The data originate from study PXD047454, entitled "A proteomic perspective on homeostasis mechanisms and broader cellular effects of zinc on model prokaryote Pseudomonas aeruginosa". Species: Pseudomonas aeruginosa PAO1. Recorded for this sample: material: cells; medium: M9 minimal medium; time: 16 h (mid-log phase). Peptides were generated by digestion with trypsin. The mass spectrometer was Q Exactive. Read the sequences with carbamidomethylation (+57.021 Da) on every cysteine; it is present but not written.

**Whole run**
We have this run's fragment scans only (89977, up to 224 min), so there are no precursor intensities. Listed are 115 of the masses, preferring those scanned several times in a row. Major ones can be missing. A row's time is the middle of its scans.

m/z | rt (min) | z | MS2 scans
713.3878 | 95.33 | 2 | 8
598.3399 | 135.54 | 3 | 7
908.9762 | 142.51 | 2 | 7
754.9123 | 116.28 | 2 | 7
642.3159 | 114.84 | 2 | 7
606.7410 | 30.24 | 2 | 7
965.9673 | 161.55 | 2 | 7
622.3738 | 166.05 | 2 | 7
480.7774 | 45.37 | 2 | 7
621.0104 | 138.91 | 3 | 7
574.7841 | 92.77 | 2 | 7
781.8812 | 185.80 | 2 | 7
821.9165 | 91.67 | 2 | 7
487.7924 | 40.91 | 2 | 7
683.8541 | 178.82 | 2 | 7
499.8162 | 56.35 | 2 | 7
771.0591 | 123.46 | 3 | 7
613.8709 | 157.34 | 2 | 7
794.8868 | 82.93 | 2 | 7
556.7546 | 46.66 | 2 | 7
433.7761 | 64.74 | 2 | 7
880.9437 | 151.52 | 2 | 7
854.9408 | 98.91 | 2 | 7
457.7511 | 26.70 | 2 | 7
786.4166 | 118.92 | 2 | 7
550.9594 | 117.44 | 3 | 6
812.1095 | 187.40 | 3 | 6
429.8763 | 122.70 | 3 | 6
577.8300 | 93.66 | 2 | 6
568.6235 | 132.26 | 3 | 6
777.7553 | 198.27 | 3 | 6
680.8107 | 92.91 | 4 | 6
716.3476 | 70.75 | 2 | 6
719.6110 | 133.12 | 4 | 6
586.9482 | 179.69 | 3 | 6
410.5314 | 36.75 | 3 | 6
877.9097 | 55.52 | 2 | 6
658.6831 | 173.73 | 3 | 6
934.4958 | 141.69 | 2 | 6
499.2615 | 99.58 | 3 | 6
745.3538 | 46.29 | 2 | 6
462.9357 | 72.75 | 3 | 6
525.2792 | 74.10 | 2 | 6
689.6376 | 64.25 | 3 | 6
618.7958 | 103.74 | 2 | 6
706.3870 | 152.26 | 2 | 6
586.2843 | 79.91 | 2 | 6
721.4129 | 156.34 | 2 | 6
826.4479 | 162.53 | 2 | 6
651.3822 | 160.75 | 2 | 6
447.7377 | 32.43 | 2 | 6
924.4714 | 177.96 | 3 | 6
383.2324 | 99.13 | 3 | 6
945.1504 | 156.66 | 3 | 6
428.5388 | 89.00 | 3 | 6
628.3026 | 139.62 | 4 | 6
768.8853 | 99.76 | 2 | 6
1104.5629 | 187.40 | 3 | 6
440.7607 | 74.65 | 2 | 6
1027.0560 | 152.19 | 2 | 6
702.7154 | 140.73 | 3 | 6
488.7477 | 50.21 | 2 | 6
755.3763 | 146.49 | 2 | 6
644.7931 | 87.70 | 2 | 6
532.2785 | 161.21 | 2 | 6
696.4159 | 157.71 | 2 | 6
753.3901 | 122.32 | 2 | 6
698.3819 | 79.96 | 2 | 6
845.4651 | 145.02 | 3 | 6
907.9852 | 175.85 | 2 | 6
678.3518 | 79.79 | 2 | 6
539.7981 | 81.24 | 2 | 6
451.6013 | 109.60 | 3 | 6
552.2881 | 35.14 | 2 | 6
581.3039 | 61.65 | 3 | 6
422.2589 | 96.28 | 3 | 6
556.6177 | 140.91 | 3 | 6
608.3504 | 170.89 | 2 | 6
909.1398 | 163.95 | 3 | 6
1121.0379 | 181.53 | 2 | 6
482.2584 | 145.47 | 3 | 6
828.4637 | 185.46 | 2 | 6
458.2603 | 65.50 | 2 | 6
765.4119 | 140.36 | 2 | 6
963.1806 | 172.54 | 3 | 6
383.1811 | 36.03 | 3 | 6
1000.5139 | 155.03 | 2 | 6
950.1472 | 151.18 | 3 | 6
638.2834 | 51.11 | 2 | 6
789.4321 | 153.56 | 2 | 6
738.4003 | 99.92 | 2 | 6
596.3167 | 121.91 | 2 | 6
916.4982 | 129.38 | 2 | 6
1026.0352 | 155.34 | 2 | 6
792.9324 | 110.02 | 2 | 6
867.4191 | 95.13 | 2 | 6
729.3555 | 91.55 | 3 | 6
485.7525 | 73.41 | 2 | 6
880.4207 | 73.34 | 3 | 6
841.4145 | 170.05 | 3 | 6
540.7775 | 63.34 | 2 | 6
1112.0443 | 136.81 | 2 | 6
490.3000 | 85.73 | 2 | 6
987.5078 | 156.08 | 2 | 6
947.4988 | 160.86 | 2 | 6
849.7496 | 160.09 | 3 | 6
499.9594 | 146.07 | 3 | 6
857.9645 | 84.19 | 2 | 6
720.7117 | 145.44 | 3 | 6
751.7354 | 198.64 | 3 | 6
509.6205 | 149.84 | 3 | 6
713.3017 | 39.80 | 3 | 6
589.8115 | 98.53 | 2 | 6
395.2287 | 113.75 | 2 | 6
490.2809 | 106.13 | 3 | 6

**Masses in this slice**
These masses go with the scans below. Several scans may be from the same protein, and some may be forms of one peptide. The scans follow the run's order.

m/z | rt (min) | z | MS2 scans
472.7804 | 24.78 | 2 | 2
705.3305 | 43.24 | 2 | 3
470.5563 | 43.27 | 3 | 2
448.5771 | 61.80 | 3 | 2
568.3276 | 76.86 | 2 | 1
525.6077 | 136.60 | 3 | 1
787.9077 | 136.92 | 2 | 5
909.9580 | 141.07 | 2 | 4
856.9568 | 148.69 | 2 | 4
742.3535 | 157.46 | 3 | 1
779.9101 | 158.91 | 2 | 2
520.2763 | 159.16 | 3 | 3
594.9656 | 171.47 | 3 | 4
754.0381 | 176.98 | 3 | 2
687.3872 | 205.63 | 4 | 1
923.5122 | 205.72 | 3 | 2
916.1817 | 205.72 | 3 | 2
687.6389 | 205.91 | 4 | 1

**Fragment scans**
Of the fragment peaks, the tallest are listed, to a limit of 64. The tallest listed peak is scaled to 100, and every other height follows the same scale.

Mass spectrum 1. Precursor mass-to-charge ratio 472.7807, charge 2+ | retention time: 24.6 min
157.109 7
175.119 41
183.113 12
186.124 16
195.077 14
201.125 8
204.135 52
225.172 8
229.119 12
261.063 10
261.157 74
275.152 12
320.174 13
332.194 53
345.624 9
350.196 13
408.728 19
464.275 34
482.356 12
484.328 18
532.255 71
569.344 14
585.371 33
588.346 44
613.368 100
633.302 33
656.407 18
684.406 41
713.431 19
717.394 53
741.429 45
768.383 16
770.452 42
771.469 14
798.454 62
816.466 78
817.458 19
Peak identities: 204.135 -> y2+ +GK, 261.157 -> y3+ +G, 332.194 -> y4+ +A, 484.328 -> b4+, 613.368 -> b5+ +E, 684.406 -> b6+ +A, 741.429 -> b7+ +G, 798.454 -> b8+ +G, 186.124 -> y2-H2O+, 585.371 -> a5+, 656.407 -> a6+, 713.431 -> a7+, 770.452 -> a8+
Peptide matches:
1. RLLTEAGGK (99%)

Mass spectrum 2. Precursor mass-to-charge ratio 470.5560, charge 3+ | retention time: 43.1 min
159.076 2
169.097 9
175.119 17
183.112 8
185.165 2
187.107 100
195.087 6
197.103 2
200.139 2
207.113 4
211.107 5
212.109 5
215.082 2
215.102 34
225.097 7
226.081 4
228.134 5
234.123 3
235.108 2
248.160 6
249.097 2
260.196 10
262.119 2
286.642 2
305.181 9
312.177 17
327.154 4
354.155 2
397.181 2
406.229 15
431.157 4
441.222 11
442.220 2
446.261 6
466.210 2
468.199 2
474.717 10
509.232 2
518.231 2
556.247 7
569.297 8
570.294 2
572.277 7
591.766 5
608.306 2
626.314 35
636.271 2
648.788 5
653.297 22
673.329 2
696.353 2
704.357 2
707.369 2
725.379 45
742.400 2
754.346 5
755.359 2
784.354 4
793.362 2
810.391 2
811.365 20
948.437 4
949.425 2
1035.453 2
Peak identities: 175.119 -> y1+ +R, 312.177 -> y2+ +H, 441.222 -> y3+ +E, 556.247 -> y4+ +D, 653.297 -> y5+ +P, 327.154 -> y5++, 754.346 -> y6+ +T, 811.365 -> y7+ +G, 474.717 -> y8++ +H, 1035.453 -> y9+ +S, 518.231 -> y9++, 591.766 -> y10++ +F, 648.788 -> y11++ +N, 228.134 -> b2+ +LN, 212.109 -> y3-H2O++, 636.271 -> y5-NH3+, 793.362 -> y7-H2O+, 397.181 -> y7-H2O++, 509.232 -> y9-H2O++, 211.107 -> b2-NH3+, 200.139 -> a2+
Peptide matches:
1. LNFSHGTPDEHR (99%)

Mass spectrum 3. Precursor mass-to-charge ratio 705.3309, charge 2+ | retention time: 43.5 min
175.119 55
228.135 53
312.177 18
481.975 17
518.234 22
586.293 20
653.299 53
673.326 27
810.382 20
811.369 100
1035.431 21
Same neutral mass as scan 2, in a different charge state and at about the same time. Shared peaks include scan 2's b2+, y1+, y2+, y5+, y7+ and y9++.
Peak identities: 175.119 -> y1+ +R, 312.177 -> y2+ +H, 653.299 -> y5+ +PDE, 811.369 -> y7+ +GT, 518.234 -> y9++ +SH, 228.135 -> b2+ +LN
Peptide matches:
1. LNFSHGTPDEHR (99%)

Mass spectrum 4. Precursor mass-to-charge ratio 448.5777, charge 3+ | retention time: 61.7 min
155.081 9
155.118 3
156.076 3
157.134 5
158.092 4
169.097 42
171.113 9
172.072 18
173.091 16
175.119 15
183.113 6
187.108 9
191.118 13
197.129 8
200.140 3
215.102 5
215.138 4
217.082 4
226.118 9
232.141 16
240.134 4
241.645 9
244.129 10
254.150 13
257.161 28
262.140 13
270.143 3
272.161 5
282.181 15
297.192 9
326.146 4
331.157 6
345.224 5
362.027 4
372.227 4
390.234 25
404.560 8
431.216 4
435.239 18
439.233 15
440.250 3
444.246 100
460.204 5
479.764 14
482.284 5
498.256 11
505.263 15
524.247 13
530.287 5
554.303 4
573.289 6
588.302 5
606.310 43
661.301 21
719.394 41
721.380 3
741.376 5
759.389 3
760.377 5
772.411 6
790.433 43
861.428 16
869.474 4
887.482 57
Peak identities: 262.140 -> y2+ +DK, 390.234 -> y3+ +K, 505.263 -> y4+ +D, 606.310 -> y5+ +T, 719.394 -> y6+ +L, 790.433 -> y7+ +A, 887.482 -> y8+ +P, 444.246 -> y8++, 479.764 -> y9++ +A, 530.287 -> y10++ +T, 172.072 -> b3+ +GGG, 244.129 -> y2-H2O+, 372.227 -> y3-H2O+, 187.108 -> y3-NH3++, 588.302 -> y5-H2O+, 869.474 -> y8-H2O+, 435.239 -> y8-H2O++, 439.233 -> b6-H2O+, 169.097 -> int. AP, 171.113 -> int. GL, 197.129 -> int. LT-H2O, 215.138 -> int. LT, 217.082 -> int. TD, 240.134 -> int. APA, 254.150 -> int. GLT-H2O, 270.143 -> int. TAP, 272.161 -> int. GLT, 282.181 -> int. PAL, 460.204 -> int. TDKD, 498.256 -> int. PALTD
Peptide matches:
1. GGGLTAPALTDKDK (99%)
Probably mixed in: ATDVVTVHYEGR (3+), giving 173.091 -> b2+, 175.119 -> y1+, 232.141 -> y2+, 524.247 -> y4+, 661.301 -> y5+, 760.377 -> y6+, 861.428 -> y7+

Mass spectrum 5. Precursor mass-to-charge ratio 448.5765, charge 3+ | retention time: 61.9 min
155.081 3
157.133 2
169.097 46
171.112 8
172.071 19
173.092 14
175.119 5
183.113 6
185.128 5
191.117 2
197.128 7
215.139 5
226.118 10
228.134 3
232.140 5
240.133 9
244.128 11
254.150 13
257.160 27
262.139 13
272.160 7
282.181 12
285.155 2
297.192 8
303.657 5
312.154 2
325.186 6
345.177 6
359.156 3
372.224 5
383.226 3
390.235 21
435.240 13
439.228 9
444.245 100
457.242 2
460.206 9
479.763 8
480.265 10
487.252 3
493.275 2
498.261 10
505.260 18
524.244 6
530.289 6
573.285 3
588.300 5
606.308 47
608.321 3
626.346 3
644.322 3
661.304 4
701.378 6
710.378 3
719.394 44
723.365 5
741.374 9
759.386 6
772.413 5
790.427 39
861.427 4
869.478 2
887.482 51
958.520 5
Same precursor as scan 4 and at about the same time. Recurring here: that scan's y4+, y5+, y6+, y7+, y8+, y8++, y9++ and y10++.
Peak identities: 262.139 -> y2+ +DK, 390.235 -> y3+ +K, 505.260 -> y4+ +D, 606.308 -> y5+ +T, 303.657 -> y5++, 719.394 -> y6+ +L, 790.427 -> y7+ +A, 887.482 -> y8+ +P, 444.245 -> y8++, 958.520 -> y9+ +A, 479.763 -> y9++, 530.289 -> y10++ +T, 172.071 -> b3+ +GGG, 285.155 -> b4+ +L, 457.242 -> b6+ +TA, 244.128 -> y2-H2O+, 372.224 -> y3-H2O+, 487.252 -> y4-H2O+, 588.300 -> y5-H2O+, 701.378 -> y6-H2O+, 772.413 -> y7-H2O+, 869.478 -> y8-H2O+, 435.240 -> y8-H2O++, 439.228 -> b6-H2O+, 257.160 -> a4+, 155.081 -> int. TA-H2O, 157.133 -> int. AL-CO, 169.097 -> int. AP, 171.112 -> int. GL, 173.092 -> int. TA, 185.128 -> int. AL, 197.128 -> int. LT-H2O, 215.139 -> int. LT, 228.134 -> int. GGL, 240.133 -> int. APA, 254.150 -> int. GLT-H2O, 272.160 -> int. GLT, 282.181 -> int. PAL, 345.177 -> int. TDK, 359.156 -> int. DKD, 383.226 -> int. LTAP, 460.206 -> int. TDKD, 626.346 -> int. PALTDK
Peptide matches:
1. GGGLTAPALTDKDK (99%)

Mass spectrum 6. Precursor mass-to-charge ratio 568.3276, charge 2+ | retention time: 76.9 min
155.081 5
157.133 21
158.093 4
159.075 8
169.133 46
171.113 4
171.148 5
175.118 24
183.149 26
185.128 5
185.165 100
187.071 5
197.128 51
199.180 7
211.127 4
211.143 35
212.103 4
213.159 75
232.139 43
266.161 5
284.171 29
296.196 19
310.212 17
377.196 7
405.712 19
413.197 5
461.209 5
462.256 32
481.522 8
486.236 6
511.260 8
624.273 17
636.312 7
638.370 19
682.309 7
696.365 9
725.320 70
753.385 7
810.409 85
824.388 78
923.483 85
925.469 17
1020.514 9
Peak identities: 284.171 -> y2+ +HK, 486.236 -> y4+ +SD, 696.365 -> y6+ +PL, 753.385 -> y7+ +G, 377.196 -> y7++, 810.409 -> y8+ +G, 405.712 -> y8++, 923.483 -> y9+ +I, 462.256 -> y9++, 213.159 -> b2+ +VL, 266.161 -> y2-H2O+, 185.165 -> a2+, 155.081 -> int. GP, 171.113 -> int. IG, 212.103 -> int. GGP
Peptide matches:
1. VLIGGPLSDHK (99%)
Probably mixed in: LPVVTYNDGR (2+), giving 175.118 -> y1+, 211.143 -> b2+, 232.139 -> y2+, 310.212 -> b3+, 461.209 -> y4+, 624.273 -> y5+, 725.320 -> y6+, 824.388 -> y7+, 1020.514 -> y9+

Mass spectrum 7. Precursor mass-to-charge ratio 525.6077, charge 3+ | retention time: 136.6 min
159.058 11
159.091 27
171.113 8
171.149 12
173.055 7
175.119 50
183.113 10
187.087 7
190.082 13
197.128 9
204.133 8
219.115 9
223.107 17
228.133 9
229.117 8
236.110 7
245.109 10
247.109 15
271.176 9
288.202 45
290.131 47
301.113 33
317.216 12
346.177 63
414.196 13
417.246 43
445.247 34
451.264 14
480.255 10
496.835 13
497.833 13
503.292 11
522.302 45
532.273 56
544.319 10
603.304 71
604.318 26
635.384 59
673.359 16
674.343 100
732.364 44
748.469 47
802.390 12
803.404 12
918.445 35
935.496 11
Peak identities: 175.119 -> y1+ +R, 288.202 -> y2+ +L, 417.246 -> y3+ +E, 532.273 -> y4+ +D, 603.304 -> y5+ +A, 674.343 -> y6+ +A, 346.177 -> b3+ +VVM[Oxidation], 445.247 -> b4+ +V, 544.319 -> b5+ +V, 673.359 -> b6+ +E, 802.390 -> b7+ +E, 271.176 -> y2-NH3+, 171.149 -> a2+, 171.113 -> int. VA, 219.115 -> int. VM[Oxidation]-CO, 229.117 -> int. VE, 247.109 -> int. VM[Oxidation]
Peptide matches:
1. VVM[Oxidation]VVEEVAADELR (99%)

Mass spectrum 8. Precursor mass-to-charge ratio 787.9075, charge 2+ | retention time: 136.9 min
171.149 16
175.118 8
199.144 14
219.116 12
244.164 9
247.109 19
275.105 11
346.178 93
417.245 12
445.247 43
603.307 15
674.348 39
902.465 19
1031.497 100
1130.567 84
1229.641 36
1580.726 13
The same neutral mass as scan 7, at another charge and at about the same time. The peaks in common include scan 7's b3+, b4+, y1+, y3+, y5+ and y6+.
Peak identities: 175.118 -> y1+ +R, 417.245 -> y3+ +EL, 603.307 -> y5+ +AD, 674.348 -> y6+ +A, 902.465 -> y8+ +EV, 1031.497 -> y9+ +E, 1130.567 -> y10+ +V, 1229.641 -> y11+ +V, 199.144 -> b2+ +VV, 346.178 -> b3+ +M[Oxidation], 445.247 -> b4+ +V, 171.149 -> a2+, 219.116 -> int. VM[Oxidation]-CO, 247.109 -> int. VM[Oxidation]
Peptide matches:
1. VVM[Oxidation]VVEEVAADELR (99%)

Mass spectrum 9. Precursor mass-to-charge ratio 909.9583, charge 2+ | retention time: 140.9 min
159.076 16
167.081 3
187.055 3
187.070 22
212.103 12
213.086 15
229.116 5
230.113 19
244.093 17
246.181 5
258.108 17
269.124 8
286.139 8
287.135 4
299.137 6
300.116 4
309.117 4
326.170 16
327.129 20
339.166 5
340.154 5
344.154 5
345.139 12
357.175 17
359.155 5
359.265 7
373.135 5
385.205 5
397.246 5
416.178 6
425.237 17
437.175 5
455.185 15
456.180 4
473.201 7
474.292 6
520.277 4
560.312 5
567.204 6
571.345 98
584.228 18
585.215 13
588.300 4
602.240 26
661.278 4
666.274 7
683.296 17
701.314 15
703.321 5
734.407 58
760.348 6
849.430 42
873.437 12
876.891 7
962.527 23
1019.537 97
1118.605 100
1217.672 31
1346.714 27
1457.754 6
Peak identities: 246.181 -> y2+ +VK, 359.265 -> y3+ +L, 474.292 -> y4+ +D, 571.345 -> y5+ +P, 734.407 -> y6+ +Y, 849.430 -> y7+ +D, 962.527 -> y8+ +I, 1019.537 -> y9+ +G, 1118.605 -> y10+ +V, 1217.672 -> y11+ +V, 1346.714 -> y12+ +E, 187.070 -> b2+ +DA, 244.093 -> b3+ +G, 345.139 -> b4+ +T, 473.201 -> b5+ +Q, 602.240 -> b6+ +E, 701.314 -> b7+ +V, 1457.754 -> y13-NH3+, 327.129 -> b4-H2O+, 455.185 -> b5-H2O+, 584.228 -> b6-H2O+, 585.215 -> b6-NH3+, 683.296 -> b7-H2O+, 159.076 -> a2+, 212.103 -> int. TQ-H2O, 213.086 -> int. PD, 229.116 -> int. EV, 230.113 -> int. TQ, 258.108 -> int. QE, 269.124 -> int. GTQ-H2O, 286.139 -> int. GID, 287.135 -> int. GTQ, 326.170 -> int. PDL, 339.166 -> int. QEV-H2O, 357.175 -> int. QEV, 359.155 -> int. TQE, 385.205 -> int. EVVG, 416.178 -> int. GTQE, 425.237 -> int. PDLV
Peptide matches:
1. DAGTQEVVGIDYPDLVK (99%)

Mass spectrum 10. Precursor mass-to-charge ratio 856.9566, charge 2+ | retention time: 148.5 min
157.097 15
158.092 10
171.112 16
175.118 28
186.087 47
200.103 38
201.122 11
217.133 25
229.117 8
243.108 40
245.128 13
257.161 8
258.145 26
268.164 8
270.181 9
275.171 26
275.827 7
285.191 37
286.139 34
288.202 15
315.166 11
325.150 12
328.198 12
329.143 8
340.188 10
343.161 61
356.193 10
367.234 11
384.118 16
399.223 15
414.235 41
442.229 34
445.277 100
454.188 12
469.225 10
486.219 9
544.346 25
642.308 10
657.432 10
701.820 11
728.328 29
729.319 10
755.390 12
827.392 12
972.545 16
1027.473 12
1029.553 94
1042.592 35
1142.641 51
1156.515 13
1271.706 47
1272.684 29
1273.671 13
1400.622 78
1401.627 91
Peak identities: 275.171 -> y2+ +QK, 445.277 -> y4+ +GI, 544.346 -> y5+ +V, 657.432 -> y6+ +L, 972.545 -> y9+ +DAE, 1029.553 -> y10+ +G, 1142.641 -> y11+ +I, 286.139 -> b3+ +GDL, 343.161 -> b4+ +G, 442.229 -> b5+ +V, 257.161 -> y2-H2O+, 325.150 -> b4-H2O+, 258.145 -> a3+, 315.166 -> a4+, 414.235 -> a5+, 270.181 -> int. LGV, 399.223 -> int. LGVE
Peptide matches:
1. GDLGVEIGDAELVGIQK (99%)

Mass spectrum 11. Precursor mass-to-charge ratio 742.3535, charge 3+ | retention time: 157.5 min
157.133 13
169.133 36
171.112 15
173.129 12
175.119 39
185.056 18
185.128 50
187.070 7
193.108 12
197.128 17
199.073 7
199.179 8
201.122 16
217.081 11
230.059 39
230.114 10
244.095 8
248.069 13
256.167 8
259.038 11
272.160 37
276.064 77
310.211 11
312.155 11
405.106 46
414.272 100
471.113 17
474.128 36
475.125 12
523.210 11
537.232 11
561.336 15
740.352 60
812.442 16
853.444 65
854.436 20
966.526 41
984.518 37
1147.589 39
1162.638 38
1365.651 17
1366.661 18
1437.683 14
Peak identities: 414.272 -> y4+, 561.336 -> y5+ +F, 812.442 -> y7+ +NH, 984.518 -> y9+ +TA, 1147.589 -> y10+ +Y, 1365.651 -> y12+ +SM, 276.064 -> b2+ +CD, 405.106 -> b3+ +E, 966.526 -> y9-H2O+, 474.128 -> b4-H2O+, 248.069 -> a2+, 256.167 -> int. ALA, 272.160 -> int. SIA, 1366.661 -> y12+ iso1
Peptide matches:
1. CDESIALASMYTANHFPGIK (90%)

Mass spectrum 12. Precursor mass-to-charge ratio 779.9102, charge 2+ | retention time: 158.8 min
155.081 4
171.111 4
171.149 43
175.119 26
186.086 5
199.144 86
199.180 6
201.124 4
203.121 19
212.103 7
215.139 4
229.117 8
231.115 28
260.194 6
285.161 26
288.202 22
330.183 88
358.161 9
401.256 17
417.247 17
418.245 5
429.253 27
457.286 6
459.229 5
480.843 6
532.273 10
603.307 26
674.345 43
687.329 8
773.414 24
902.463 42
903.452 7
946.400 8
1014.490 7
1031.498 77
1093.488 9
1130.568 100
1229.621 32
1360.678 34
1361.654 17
Against scan 8, this peptide measures about 15.99 Da lighter. Recurring here: scan 8's y1+, y3+, y5+, y6+, y8+, y9+, y10+ and y11+. Shifted by that mass: that scan's b3+ to 330.183, b4+ to 429.253.
Peak identities: 175.119 -> y1+ +R, 288.202 -> y2+ +L, 417.247 -> y3+ +E, 532.273 -> y4+ +D, 603.307 -> y5+ +A, 674.345 -> y6+ +A, 773.414 -> y7+ +V, 902.463 -> y8+ +E, 1031.498 -> y9+ +E, 1130.568 -> y10+ +V, 1229.621 -> y11+ +V, 1360.678 -> y12+ +M, 199.144 -> b2+ +VV, 330.183 -> b3+ +M, 429.253 -> b4+ +V, 171.149 -> a2+, 401.256 -> a4+, 171.111 -> int. VA, 201.124 -> int. VE-CO, 203.121 -> int. VM-CO, 229.117 -> int. VE, 231.115 -> int. VM, 358.161 -> int. VEE, 459.229 -> int. MVVE
Peptide matches:
1. VVMVVEEVAADELR (99%)

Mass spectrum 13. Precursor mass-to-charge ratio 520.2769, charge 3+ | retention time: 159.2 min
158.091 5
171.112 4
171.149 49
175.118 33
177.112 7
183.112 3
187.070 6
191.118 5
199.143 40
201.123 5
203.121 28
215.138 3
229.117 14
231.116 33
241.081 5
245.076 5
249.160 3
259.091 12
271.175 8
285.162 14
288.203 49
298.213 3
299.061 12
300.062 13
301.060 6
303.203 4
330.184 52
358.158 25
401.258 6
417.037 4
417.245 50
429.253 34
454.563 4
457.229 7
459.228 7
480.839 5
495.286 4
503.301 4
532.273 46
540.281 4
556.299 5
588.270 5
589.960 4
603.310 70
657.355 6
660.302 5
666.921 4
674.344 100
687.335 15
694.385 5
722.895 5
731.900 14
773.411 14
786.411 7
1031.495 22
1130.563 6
Same neutral mass as scan 12, at another charge and at about the same time. Shared peaks include that scan's y2+, y3+, y4+, y5+, y6+, y7+, y9+ and y10+.
Peak identities: 175.118 -> y1+ +R, 288.203 -> y2+ +L, 417.245 -> y3+ +E, 532.273 -> y4+ +D, 603.310 -> y5+ +A, 674.344 -> y6+ +A, 773.411 -> y7+ +V, 1031.495 -> y9+ +EE, 1130.563 -> y10+ +V, 199.143 -> b2+ +VV, 330.184 -> b3+ +M, 429.253 -> b4+ +V, 657.355 -> b6+ +VE, 786.411 -> b7+ +E, 158.091 -> y1-NH3+, 271.175 -> y2-NH3+, 171.149 -> a2+, 401.258 -> a4+, 171.112 -> int. VA, 187.070 -> int. AD, 201.123 -> int. VE-CO, 203.121 -> int. VM-CO, 229.117 -> int. VE, 231.116 -> int. VM, 241.081 -> int. EE-H2O, 245.076 -> int. DE, 259.091 -> int. EE, 358.158 -> int. VEE, 457.229 -> int. VVEE, 459.228 -> int. MVVE
Peptide matches:
1. VVMVVEEVAADELR (99%)

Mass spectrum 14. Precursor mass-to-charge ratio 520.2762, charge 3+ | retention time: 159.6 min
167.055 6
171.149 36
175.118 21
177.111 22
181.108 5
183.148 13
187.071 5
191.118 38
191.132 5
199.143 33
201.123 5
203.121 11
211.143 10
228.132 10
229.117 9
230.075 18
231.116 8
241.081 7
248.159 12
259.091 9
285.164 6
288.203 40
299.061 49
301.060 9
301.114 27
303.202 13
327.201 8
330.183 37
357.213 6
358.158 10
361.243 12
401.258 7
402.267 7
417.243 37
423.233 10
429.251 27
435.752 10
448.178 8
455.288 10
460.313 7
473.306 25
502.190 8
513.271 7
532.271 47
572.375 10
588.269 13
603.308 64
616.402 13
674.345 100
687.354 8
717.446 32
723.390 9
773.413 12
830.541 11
Same neutral mass as scan 12, at another charge. Shared peaks include scan 12's b4+, y1+, y2+, y3+, y4+, y5+, y6+ and y7+.
Peak identities: 175.118 -> y1+ +R, 288.203 -> y2+ +L, 417.243 -> y3+ +E, 532.271 -> y4+ +D, 603.308 -> y5+ +A, 674.345 -> y6+ +A, 773.413 -> y7+ +V, 199.143 -> b2+ +VV, 330.183 -> b3+ +M, 429.251 -> b4+ +V, 171.149 -> a2+, 401.258 -> a4+, 187.071 -> int. AD, 201.123 -> int. VE-CO, 203.121 -> int. VM-CO, 229.117 -> int. VE, 231.116 -> int. VM, 241.081 -> int. EE-H2O, 259.091 -> int. EE, 358.158 -> int. VEE
Peptide matches:
1. VVMVVEEVAADELR (99%)

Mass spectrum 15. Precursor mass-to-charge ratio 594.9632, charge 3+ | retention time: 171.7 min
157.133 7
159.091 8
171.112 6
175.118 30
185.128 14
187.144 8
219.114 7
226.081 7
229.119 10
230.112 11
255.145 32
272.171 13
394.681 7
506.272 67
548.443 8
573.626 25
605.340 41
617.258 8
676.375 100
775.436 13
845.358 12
Peak identities: 175.118 -> y1+ +R, 272.171 -> y2+ +P, 506.272 -> y4+ +SF, 605.340 -> y5+ +V, 676.375 -> y6+ +A, 775.436 -> y7+ +V, 185.128 -> b2+ +LA, 617.258 -> b6+, 255.145 -> y2-NH3+, 157.133 -> a2+, 171.112 -> int. VA, 229.119 -> int. DL
Peptide matches:
1. LAADMDLDYVAVSFPR (99%)

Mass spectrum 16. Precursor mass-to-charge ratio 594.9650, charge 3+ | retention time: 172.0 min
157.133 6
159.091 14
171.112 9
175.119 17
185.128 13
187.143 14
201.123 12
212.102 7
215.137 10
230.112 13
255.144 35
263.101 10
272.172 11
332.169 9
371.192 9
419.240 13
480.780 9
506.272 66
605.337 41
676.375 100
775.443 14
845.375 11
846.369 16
The same precursor as scan 15 and at about the same time. Shared peaks include scan 15's b2+, y1+, y2+, y4+, y5+, y6+ and y7+.
Peak identities: 175.119 -> y1+ +R, 272.172 -> y2+ +P, 419.240 -> y3+ +F, 506.272 -> y4+ +S, 605.337 -> y5+ +V, 676.375 -> y6+ +A, 775.443 -> y7+ +V, 185.128 -> b2+ +LA, 371.192 -> b4+ +AD, 845.375 -> b8+, 255.144 -> y2-NH3+, 157.133 -> a2+, 171.112 -> int. VA
Peptide matches:
1. LAADMDLDYVAVSFPR (99%)

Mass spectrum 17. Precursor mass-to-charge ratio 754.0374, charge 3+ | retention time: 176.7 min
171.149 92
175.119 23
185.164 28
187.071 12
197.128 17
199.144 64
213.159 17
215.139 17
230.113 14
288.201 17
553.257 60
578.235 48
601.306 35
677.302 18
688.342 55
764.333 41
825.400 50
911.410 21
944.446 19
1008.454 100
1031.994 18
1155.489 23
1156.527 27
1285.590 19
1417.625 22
Peak identities: 175.119 -> y1+ +R, 601.306 -> y5+, 688.342 -> y6+ +S, 825.400 -> y7+ +H, 1285.590 -> y11+, 199.144 -> b2+ +VV, 944.446 -> b17++, 171.149 -> a2+, 185.164 -> int. VI-CO, 197.128 -> int. IT-H2O, 213.159 -> int. VI, 215.139 -> int. IT, 230.113 -> int. TQ
Peptide matches:
1. VVITATQMMESMIHSPMPTR (90%)
Probably mixed in: DAFM[Oxidation]LHYNFPPFSVGECGR (3+), giving 187.071 -> b2+, 578.235 -> y5+, 677.302 -> y6+, 764.333 -> y7+, 1008.454 -> y9+, 1155.489 -> b9+

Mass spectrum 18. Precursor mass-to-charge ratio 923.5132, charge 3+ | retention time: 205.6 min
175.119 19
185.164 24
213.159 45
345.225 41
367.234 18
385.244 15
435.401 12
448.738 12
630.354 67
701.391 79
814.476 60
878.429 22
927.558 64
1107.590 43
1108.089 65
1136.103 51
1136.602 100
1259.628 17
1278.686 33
Peak identities: 175.119 -> y1+ +R, 345.225 -> y3+ +VA, 630.354 -> y6+ +GID, 701.391 -> y7+ +A, 814.476 -> y8+ +L, 927.558 -> y9+ +I, 1107.590 -> y21++, 1136.103 -> y22++ +G, 1278.686 -> y25++ +ATL, 213.159 -> b2+ +IV, 385.244 -> b4+ +AT, 1259.628 -> b13+, 367.234 -> b4-H2O+, 185.164 -> a2+, 1108.089 -> y21++ iso1, 1136.602 -> y22++ iso1
Peptide matches:
1. IVATLGPASNSPEVLEQLILAGIDVAR with a sodium ion in place of a proton (+21.982 Da) (unlocalised) (40%)

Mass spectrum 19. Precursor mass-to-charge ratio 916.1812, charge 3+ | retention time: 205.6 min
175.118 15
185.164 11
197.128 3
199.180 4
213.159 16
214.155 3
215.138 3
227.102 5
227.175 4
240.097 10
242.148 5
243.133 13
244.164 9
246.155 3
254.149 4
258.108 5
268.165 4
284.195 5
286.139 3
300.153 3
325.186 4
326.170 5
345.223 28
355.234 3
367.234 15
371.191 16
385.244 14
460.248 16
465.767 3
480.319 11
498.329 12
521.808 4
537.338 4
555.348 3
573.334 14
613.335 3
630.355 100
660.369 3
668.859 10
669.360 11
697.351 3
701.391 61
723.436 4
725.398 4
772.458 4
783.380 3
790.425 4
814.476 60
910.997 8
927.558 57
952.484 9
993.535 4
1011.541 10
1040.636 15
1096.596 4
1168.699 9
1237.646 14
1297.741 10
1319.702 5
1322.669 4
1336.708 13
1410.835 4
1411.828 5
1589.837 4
Peak identities: 175.118 -> y1+ +R, 246.155 -> y2+ +A, 345.223 -> y3+ +V, 460.248 -> y4+ +D, 573.334 -> y5+ +I, 630.355 -> y6+ +G, 701.391 -> y7+ +A, 814.476 -> y8+ +L, 927.558 -> y9+ +I, 1040.636 -> y10+ +L, 1168.699 -> y11+ +Q, 1297.741 -> y12+ +E, 1410.835 -> y13+ +L, 1096.596 -> y21++, 213.159 -> b2+ +IV, 284.195 -> b3+ +A, 385.244 -> b4+ +T, 498.329 -> b5+ +L, 555.348 -> b6+ +G, 723.436 -> b8+ +PA, 1011.541 -> b11+ +SNS, 1237.646 -> b13+ +PE, 1336.708 -> b14+ +V, 367.234 -> b4-H2O+, 480.319 -> b5-H2O+, 537.338 -> b6-H2O+, 993.535 -> b11-H2O+, 185.164 -> a2+, 197.128 -> int. TL-H2O, 199.180 -> int. LI-CO, 214.155 -> int. QL-CO, 215.138 -> int. TL, 227.102 -> int. PE, 227.175 -> int. LI, 240.097 -> int. EQ-H2O, 242.148 -> int. QL, 243.133 -> int. LE, 258.108 -> int. EQ, 268.165 -> int. LGP, 286.139 -> int. GID, 326.170 -> int. PEV, 355.234 -> int. QLI, 371.191 -> int. LEQ, 1411.828 -> y13+ iso1
Peptide matches:
1. IVATLGPASNSPEVLEQLILAGIDVAR (99%)

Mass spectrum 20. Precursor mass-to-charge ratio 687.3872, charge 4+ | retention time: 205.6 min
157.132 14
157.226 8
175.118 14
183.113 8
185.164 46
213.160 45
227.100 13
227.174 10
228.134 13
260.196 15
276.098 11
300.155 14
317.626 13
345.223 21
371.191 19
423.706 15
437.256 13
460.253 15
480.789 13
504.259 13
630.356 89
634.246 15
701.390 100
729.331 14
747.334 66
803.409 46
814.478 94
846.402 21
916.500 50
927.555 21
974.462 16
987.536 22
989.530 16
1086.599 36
The same neutral mass as scan 19, in a different charge state and at about the same time. The peaks in common include scan 19's b2+, y1+, y3+, y4+, y6+, y7+, y8+ and y9+.
Peak identities: 175.118 -> y1+ +R, 345.223 -> y3+ +VA, 460.253 -> y4+ +D, 630.356 -> y6+ +GI, 701.390 -> y7+ +A, 814.478 -> y8+ +L, 927.555 -> y9+ +I, 213.160 -> b2+ +IV, 185.164 -> a2+, 227.100 -> int. PE, 227.174 -> int. LI, 371.191 -> int. LEQ
Peptide matches:
1. IVATLGPASNSPEVLEQLILAGIDVAR (90%)

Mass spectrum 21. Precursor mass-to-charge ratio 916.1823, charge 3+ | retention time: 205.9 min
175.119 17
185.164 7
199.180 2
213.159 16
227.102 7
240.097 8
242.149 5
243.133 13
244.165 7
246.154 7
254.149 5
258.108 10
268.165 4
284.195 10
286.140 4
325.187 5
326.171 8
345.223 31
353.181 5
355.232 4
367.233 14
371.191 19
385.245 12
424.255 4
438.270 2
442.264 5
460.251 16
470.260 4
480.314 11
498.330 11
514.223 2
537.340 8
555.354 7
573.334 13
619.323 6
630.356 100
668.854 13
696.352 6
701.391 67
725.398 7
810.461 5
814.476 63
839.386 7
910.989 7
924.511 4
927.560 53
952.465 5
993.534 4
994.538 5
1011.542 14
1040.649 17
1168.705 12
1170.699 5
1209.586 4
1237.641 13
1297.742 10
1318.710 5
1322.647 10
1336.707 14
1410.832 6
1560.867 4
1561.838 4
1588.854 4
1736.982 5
The same precursor as scan 19 and at about the same time. The peaks in common include that scan's y6+, y7+, y8+, y9+, y10+, y11+, y12+ and y13+.
Peak identities: 175.119 -> y1+ +R, 246.154 -> y2+ +A, 345.223 -> y3+ +V, 460.251 -> y4+ +D, 573.334 -> y5+ +I, 630.356 -> y6+ +G, 701.391 -> y7+ +A, 814.476 -> y8+ +L, 927.560 -> y9+ +I, 1040.649 -> y10+ +L, 1168.705 -> y11+ +Q, 1297.742 -> y12+ +E, 1410.832 -> y13+ +L, 213.159 -> b2+ +IV, 284.195 -> b3+ +A, 385.245 -> b4+ +T, 498.330 -> b5+ +L, 555.354 -> b6+ +G, 810.461 -> b9+ +PAS, 924.511 -> b10+ +N, 1011.542 -> b11+ +S, 1237.641 -> b13+ +PE, 1336.707 -> b14+ +V, 367.233 -> b4-H2O+, 480.314 -> b5-H2O+, 537.340 -> b6-H2O+, 993.534 -> b11-H2O+, 1318.710 -> b14-H2O+, 185.164 -> a2+, 227.102 -> int. PE, 240.097 -> int. EQ-H2O, 242.149 -> int. QL, 243.133 -> int. LE, 258.108 -> int. EQ, 268.165 -> int. LGP, 286.140 -> int. GID, 326.171 -> int. PEV, 353.181 -> int. LEQ-H2O, 355.232 -> int. QLI, 371.191 -> int. LEQ, 470.260 -> int. VLEQ, 696.352 -> int. PEVLEQ
Peptide matches:
1. IVATLGPASNSPEVLEQLILAGIDVAR (99%)

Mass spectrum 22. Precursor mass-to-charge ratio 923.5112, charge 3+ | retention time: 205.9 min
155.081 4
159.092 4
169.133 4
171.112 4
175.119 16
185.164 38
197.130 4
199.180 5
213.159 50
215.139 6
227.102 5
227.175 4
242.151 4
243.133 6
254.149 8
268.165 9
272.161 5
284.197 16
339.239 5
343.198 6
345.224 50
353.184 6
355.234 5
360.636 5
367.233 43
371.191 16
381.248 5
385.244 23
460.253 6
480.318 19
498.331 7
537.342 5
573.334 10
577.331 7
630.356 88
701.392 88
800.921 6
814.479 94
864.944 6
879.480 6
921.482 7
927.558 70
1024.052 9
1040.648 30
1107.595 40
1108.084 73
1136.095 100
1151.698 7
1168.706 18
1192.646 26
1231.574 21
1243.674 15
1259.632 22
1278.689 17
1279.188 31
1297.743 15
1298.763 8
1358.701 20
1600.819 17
Relative to scan 21, the neutral mass is about 21.99 Da heavier. Recurring here: that scan's y5+, y6+, y7+, y8+, y9+, y10+, y11+ and y12+. Moved by the same mass: that scan's b13+ to 1259.632, b14+ to 1358.701.
Peak identities: 175.119 -> y1+ +R, 345.224 -> y3+ +VA, 460.253 -> y4+ +D, 573.334 -> y5+ +I, 630.356 -> y6+ +G, 701.392 -> y7+ +A, 814.479 -> y8+ +L, 927.558 -> y9+ +I, 1040.648 -> y10+ +L, 1168.706 -> y11+ +Q, 1297.743 -> y12+ +E, 879.480 -> y16++, 1107.595 -> y21++, 1136.095 -> y22++ +G, 1192.646 -> y23++ +L, 1278.689 -> y25++ +AT, 213.159 -> b2+ +IV, 284.197 -> b3+ +A, 385.244 -> b4+ +T, 498.331 -> b5+ +L, 1259.632 -> b13+, 1358.701 -> b14+ +V, 1600.819 -> b16+ +LE, 367.233 -> b4-H2O+, 480.318 -> b5-H2O+, 537.342 -> b6-H2O+, 185.164 -> a2+, 155.081 -> int. GP, 171.112 -> int. VA, 197.130 -> int. TL-H2O, 199.180 -> int. LI-CO, 215.139 -> int. TL, 227.175 -> int. LI, 242.151 -> int. QL, 243.133 -> int. LE, 254.149 -> int. VAT-H2O, 268.165 -> int. LGP, 272.161 -> int. VAT, 343.198 -> int. ATLG, 353.184 -> int. LEQ-H2O, 355.234 -> int. QLI, 371.191 -> int. LEQ, 1279.188 -> y25++ iso1
Peptide matches:
1. IVATLGPASNSPEVLEQLILAGIDVAR plus a sodium ion in place of a proton (+21.982 Da), site not determined (90%)

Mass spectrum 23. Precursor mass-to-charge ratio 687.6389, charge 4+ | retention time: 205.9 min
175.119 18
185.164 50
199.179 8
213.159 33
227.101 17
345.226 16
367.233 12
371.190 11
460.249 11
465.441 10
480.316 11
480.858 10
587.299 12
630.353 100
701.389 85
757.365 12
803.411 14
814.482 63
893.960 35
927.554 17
Peak identities: 175.119 -> y1+ +R, 345.226 -> y3+ +VA, 460.249 -> y4+ +D, 630.353 -> y6+ +GI, 701.389 -> y7+ +A, 814.482 -> y8+ +L, 927.554 -> y9+ +I, 213.159 -> b2+ +IV, 367.233 -> b4-H2O+, 480.316 -> b5-H2O+, 185.164 -> a2+, 227.101 -> int. PE, 371.190 -> int. LEQ
Peptide matches:
1. IVATLGPASNSPEVLEQLILAGIDVAR isolated at M+1 (90%)

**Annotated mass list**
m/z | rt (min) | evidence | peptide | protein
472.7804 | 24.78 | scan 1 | RLLTEAGGK | pykA
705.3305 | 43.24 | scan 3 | LNFSHGTPDEHR | pykA
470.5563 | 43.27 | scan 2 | LNFSHGTPDEHR | pykA
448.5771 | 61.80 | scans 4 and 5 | GGGLTAPALTDKDK | pykA
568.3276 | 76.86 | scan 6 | VLIGGPLSDHK | pykA
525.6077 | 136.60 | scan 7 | VVM[Oxidation]VVEEVAADELR | pykA
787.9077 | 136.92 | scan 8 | VVM[Oxidation]VVEEVAADELR | pykA
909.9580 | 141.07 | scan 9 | DAGTQEVVGIDYPDLVK | pykA
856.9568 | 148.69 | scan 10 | GDLGVEIGDAELVGIQK | pykA
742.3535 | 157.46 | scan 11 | CDESIALASMYTANHFPGIK | pykA
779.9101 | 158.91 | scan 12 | VVMVVEEVAADELR | pykA
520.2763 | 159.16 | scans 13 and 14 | VVMVVEEVAADELR | pykA
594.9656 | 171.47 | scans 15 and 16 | LAADMDLDYVAVSFPR | pykA
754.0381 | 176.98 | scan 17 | VVITATQMMESMIHSPMPTR | pykA
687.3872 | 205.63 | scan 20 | IVATLGPASNSPEVLEQLILAGIDVAR | pykA
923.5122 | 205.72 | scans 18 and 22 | IVATLGPASNSPEVLEQLILAGIDVAR plus a sodium ion in place of a proton (+21.982 Da), site not determined | pykA
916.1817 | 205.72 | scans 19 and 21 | IVATLGPASNSPEVLEQLILAGIDVAR | pykA
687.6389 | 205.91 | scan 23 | IVATLGPASNSPEVLEQLILAGIDVAR isolated at M+1 | pykA

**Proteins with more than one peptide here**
- Scans 1, 2, 3, 4, 5, 6, 7, 8, 9, 10, 11, 12, 13, 14, 15, 16, 17, 19, 20, 21, 22 and 23: 11 peptides of Pyruvate kinase (pykA, Q9HW72). These scans cover residues 8-46, 101-117, 132-145, 148-158, 164-177, 182-197, 207-215, 249-265, 277-296 and 359-378 of its 483 residues. Scan 18 may belong here too.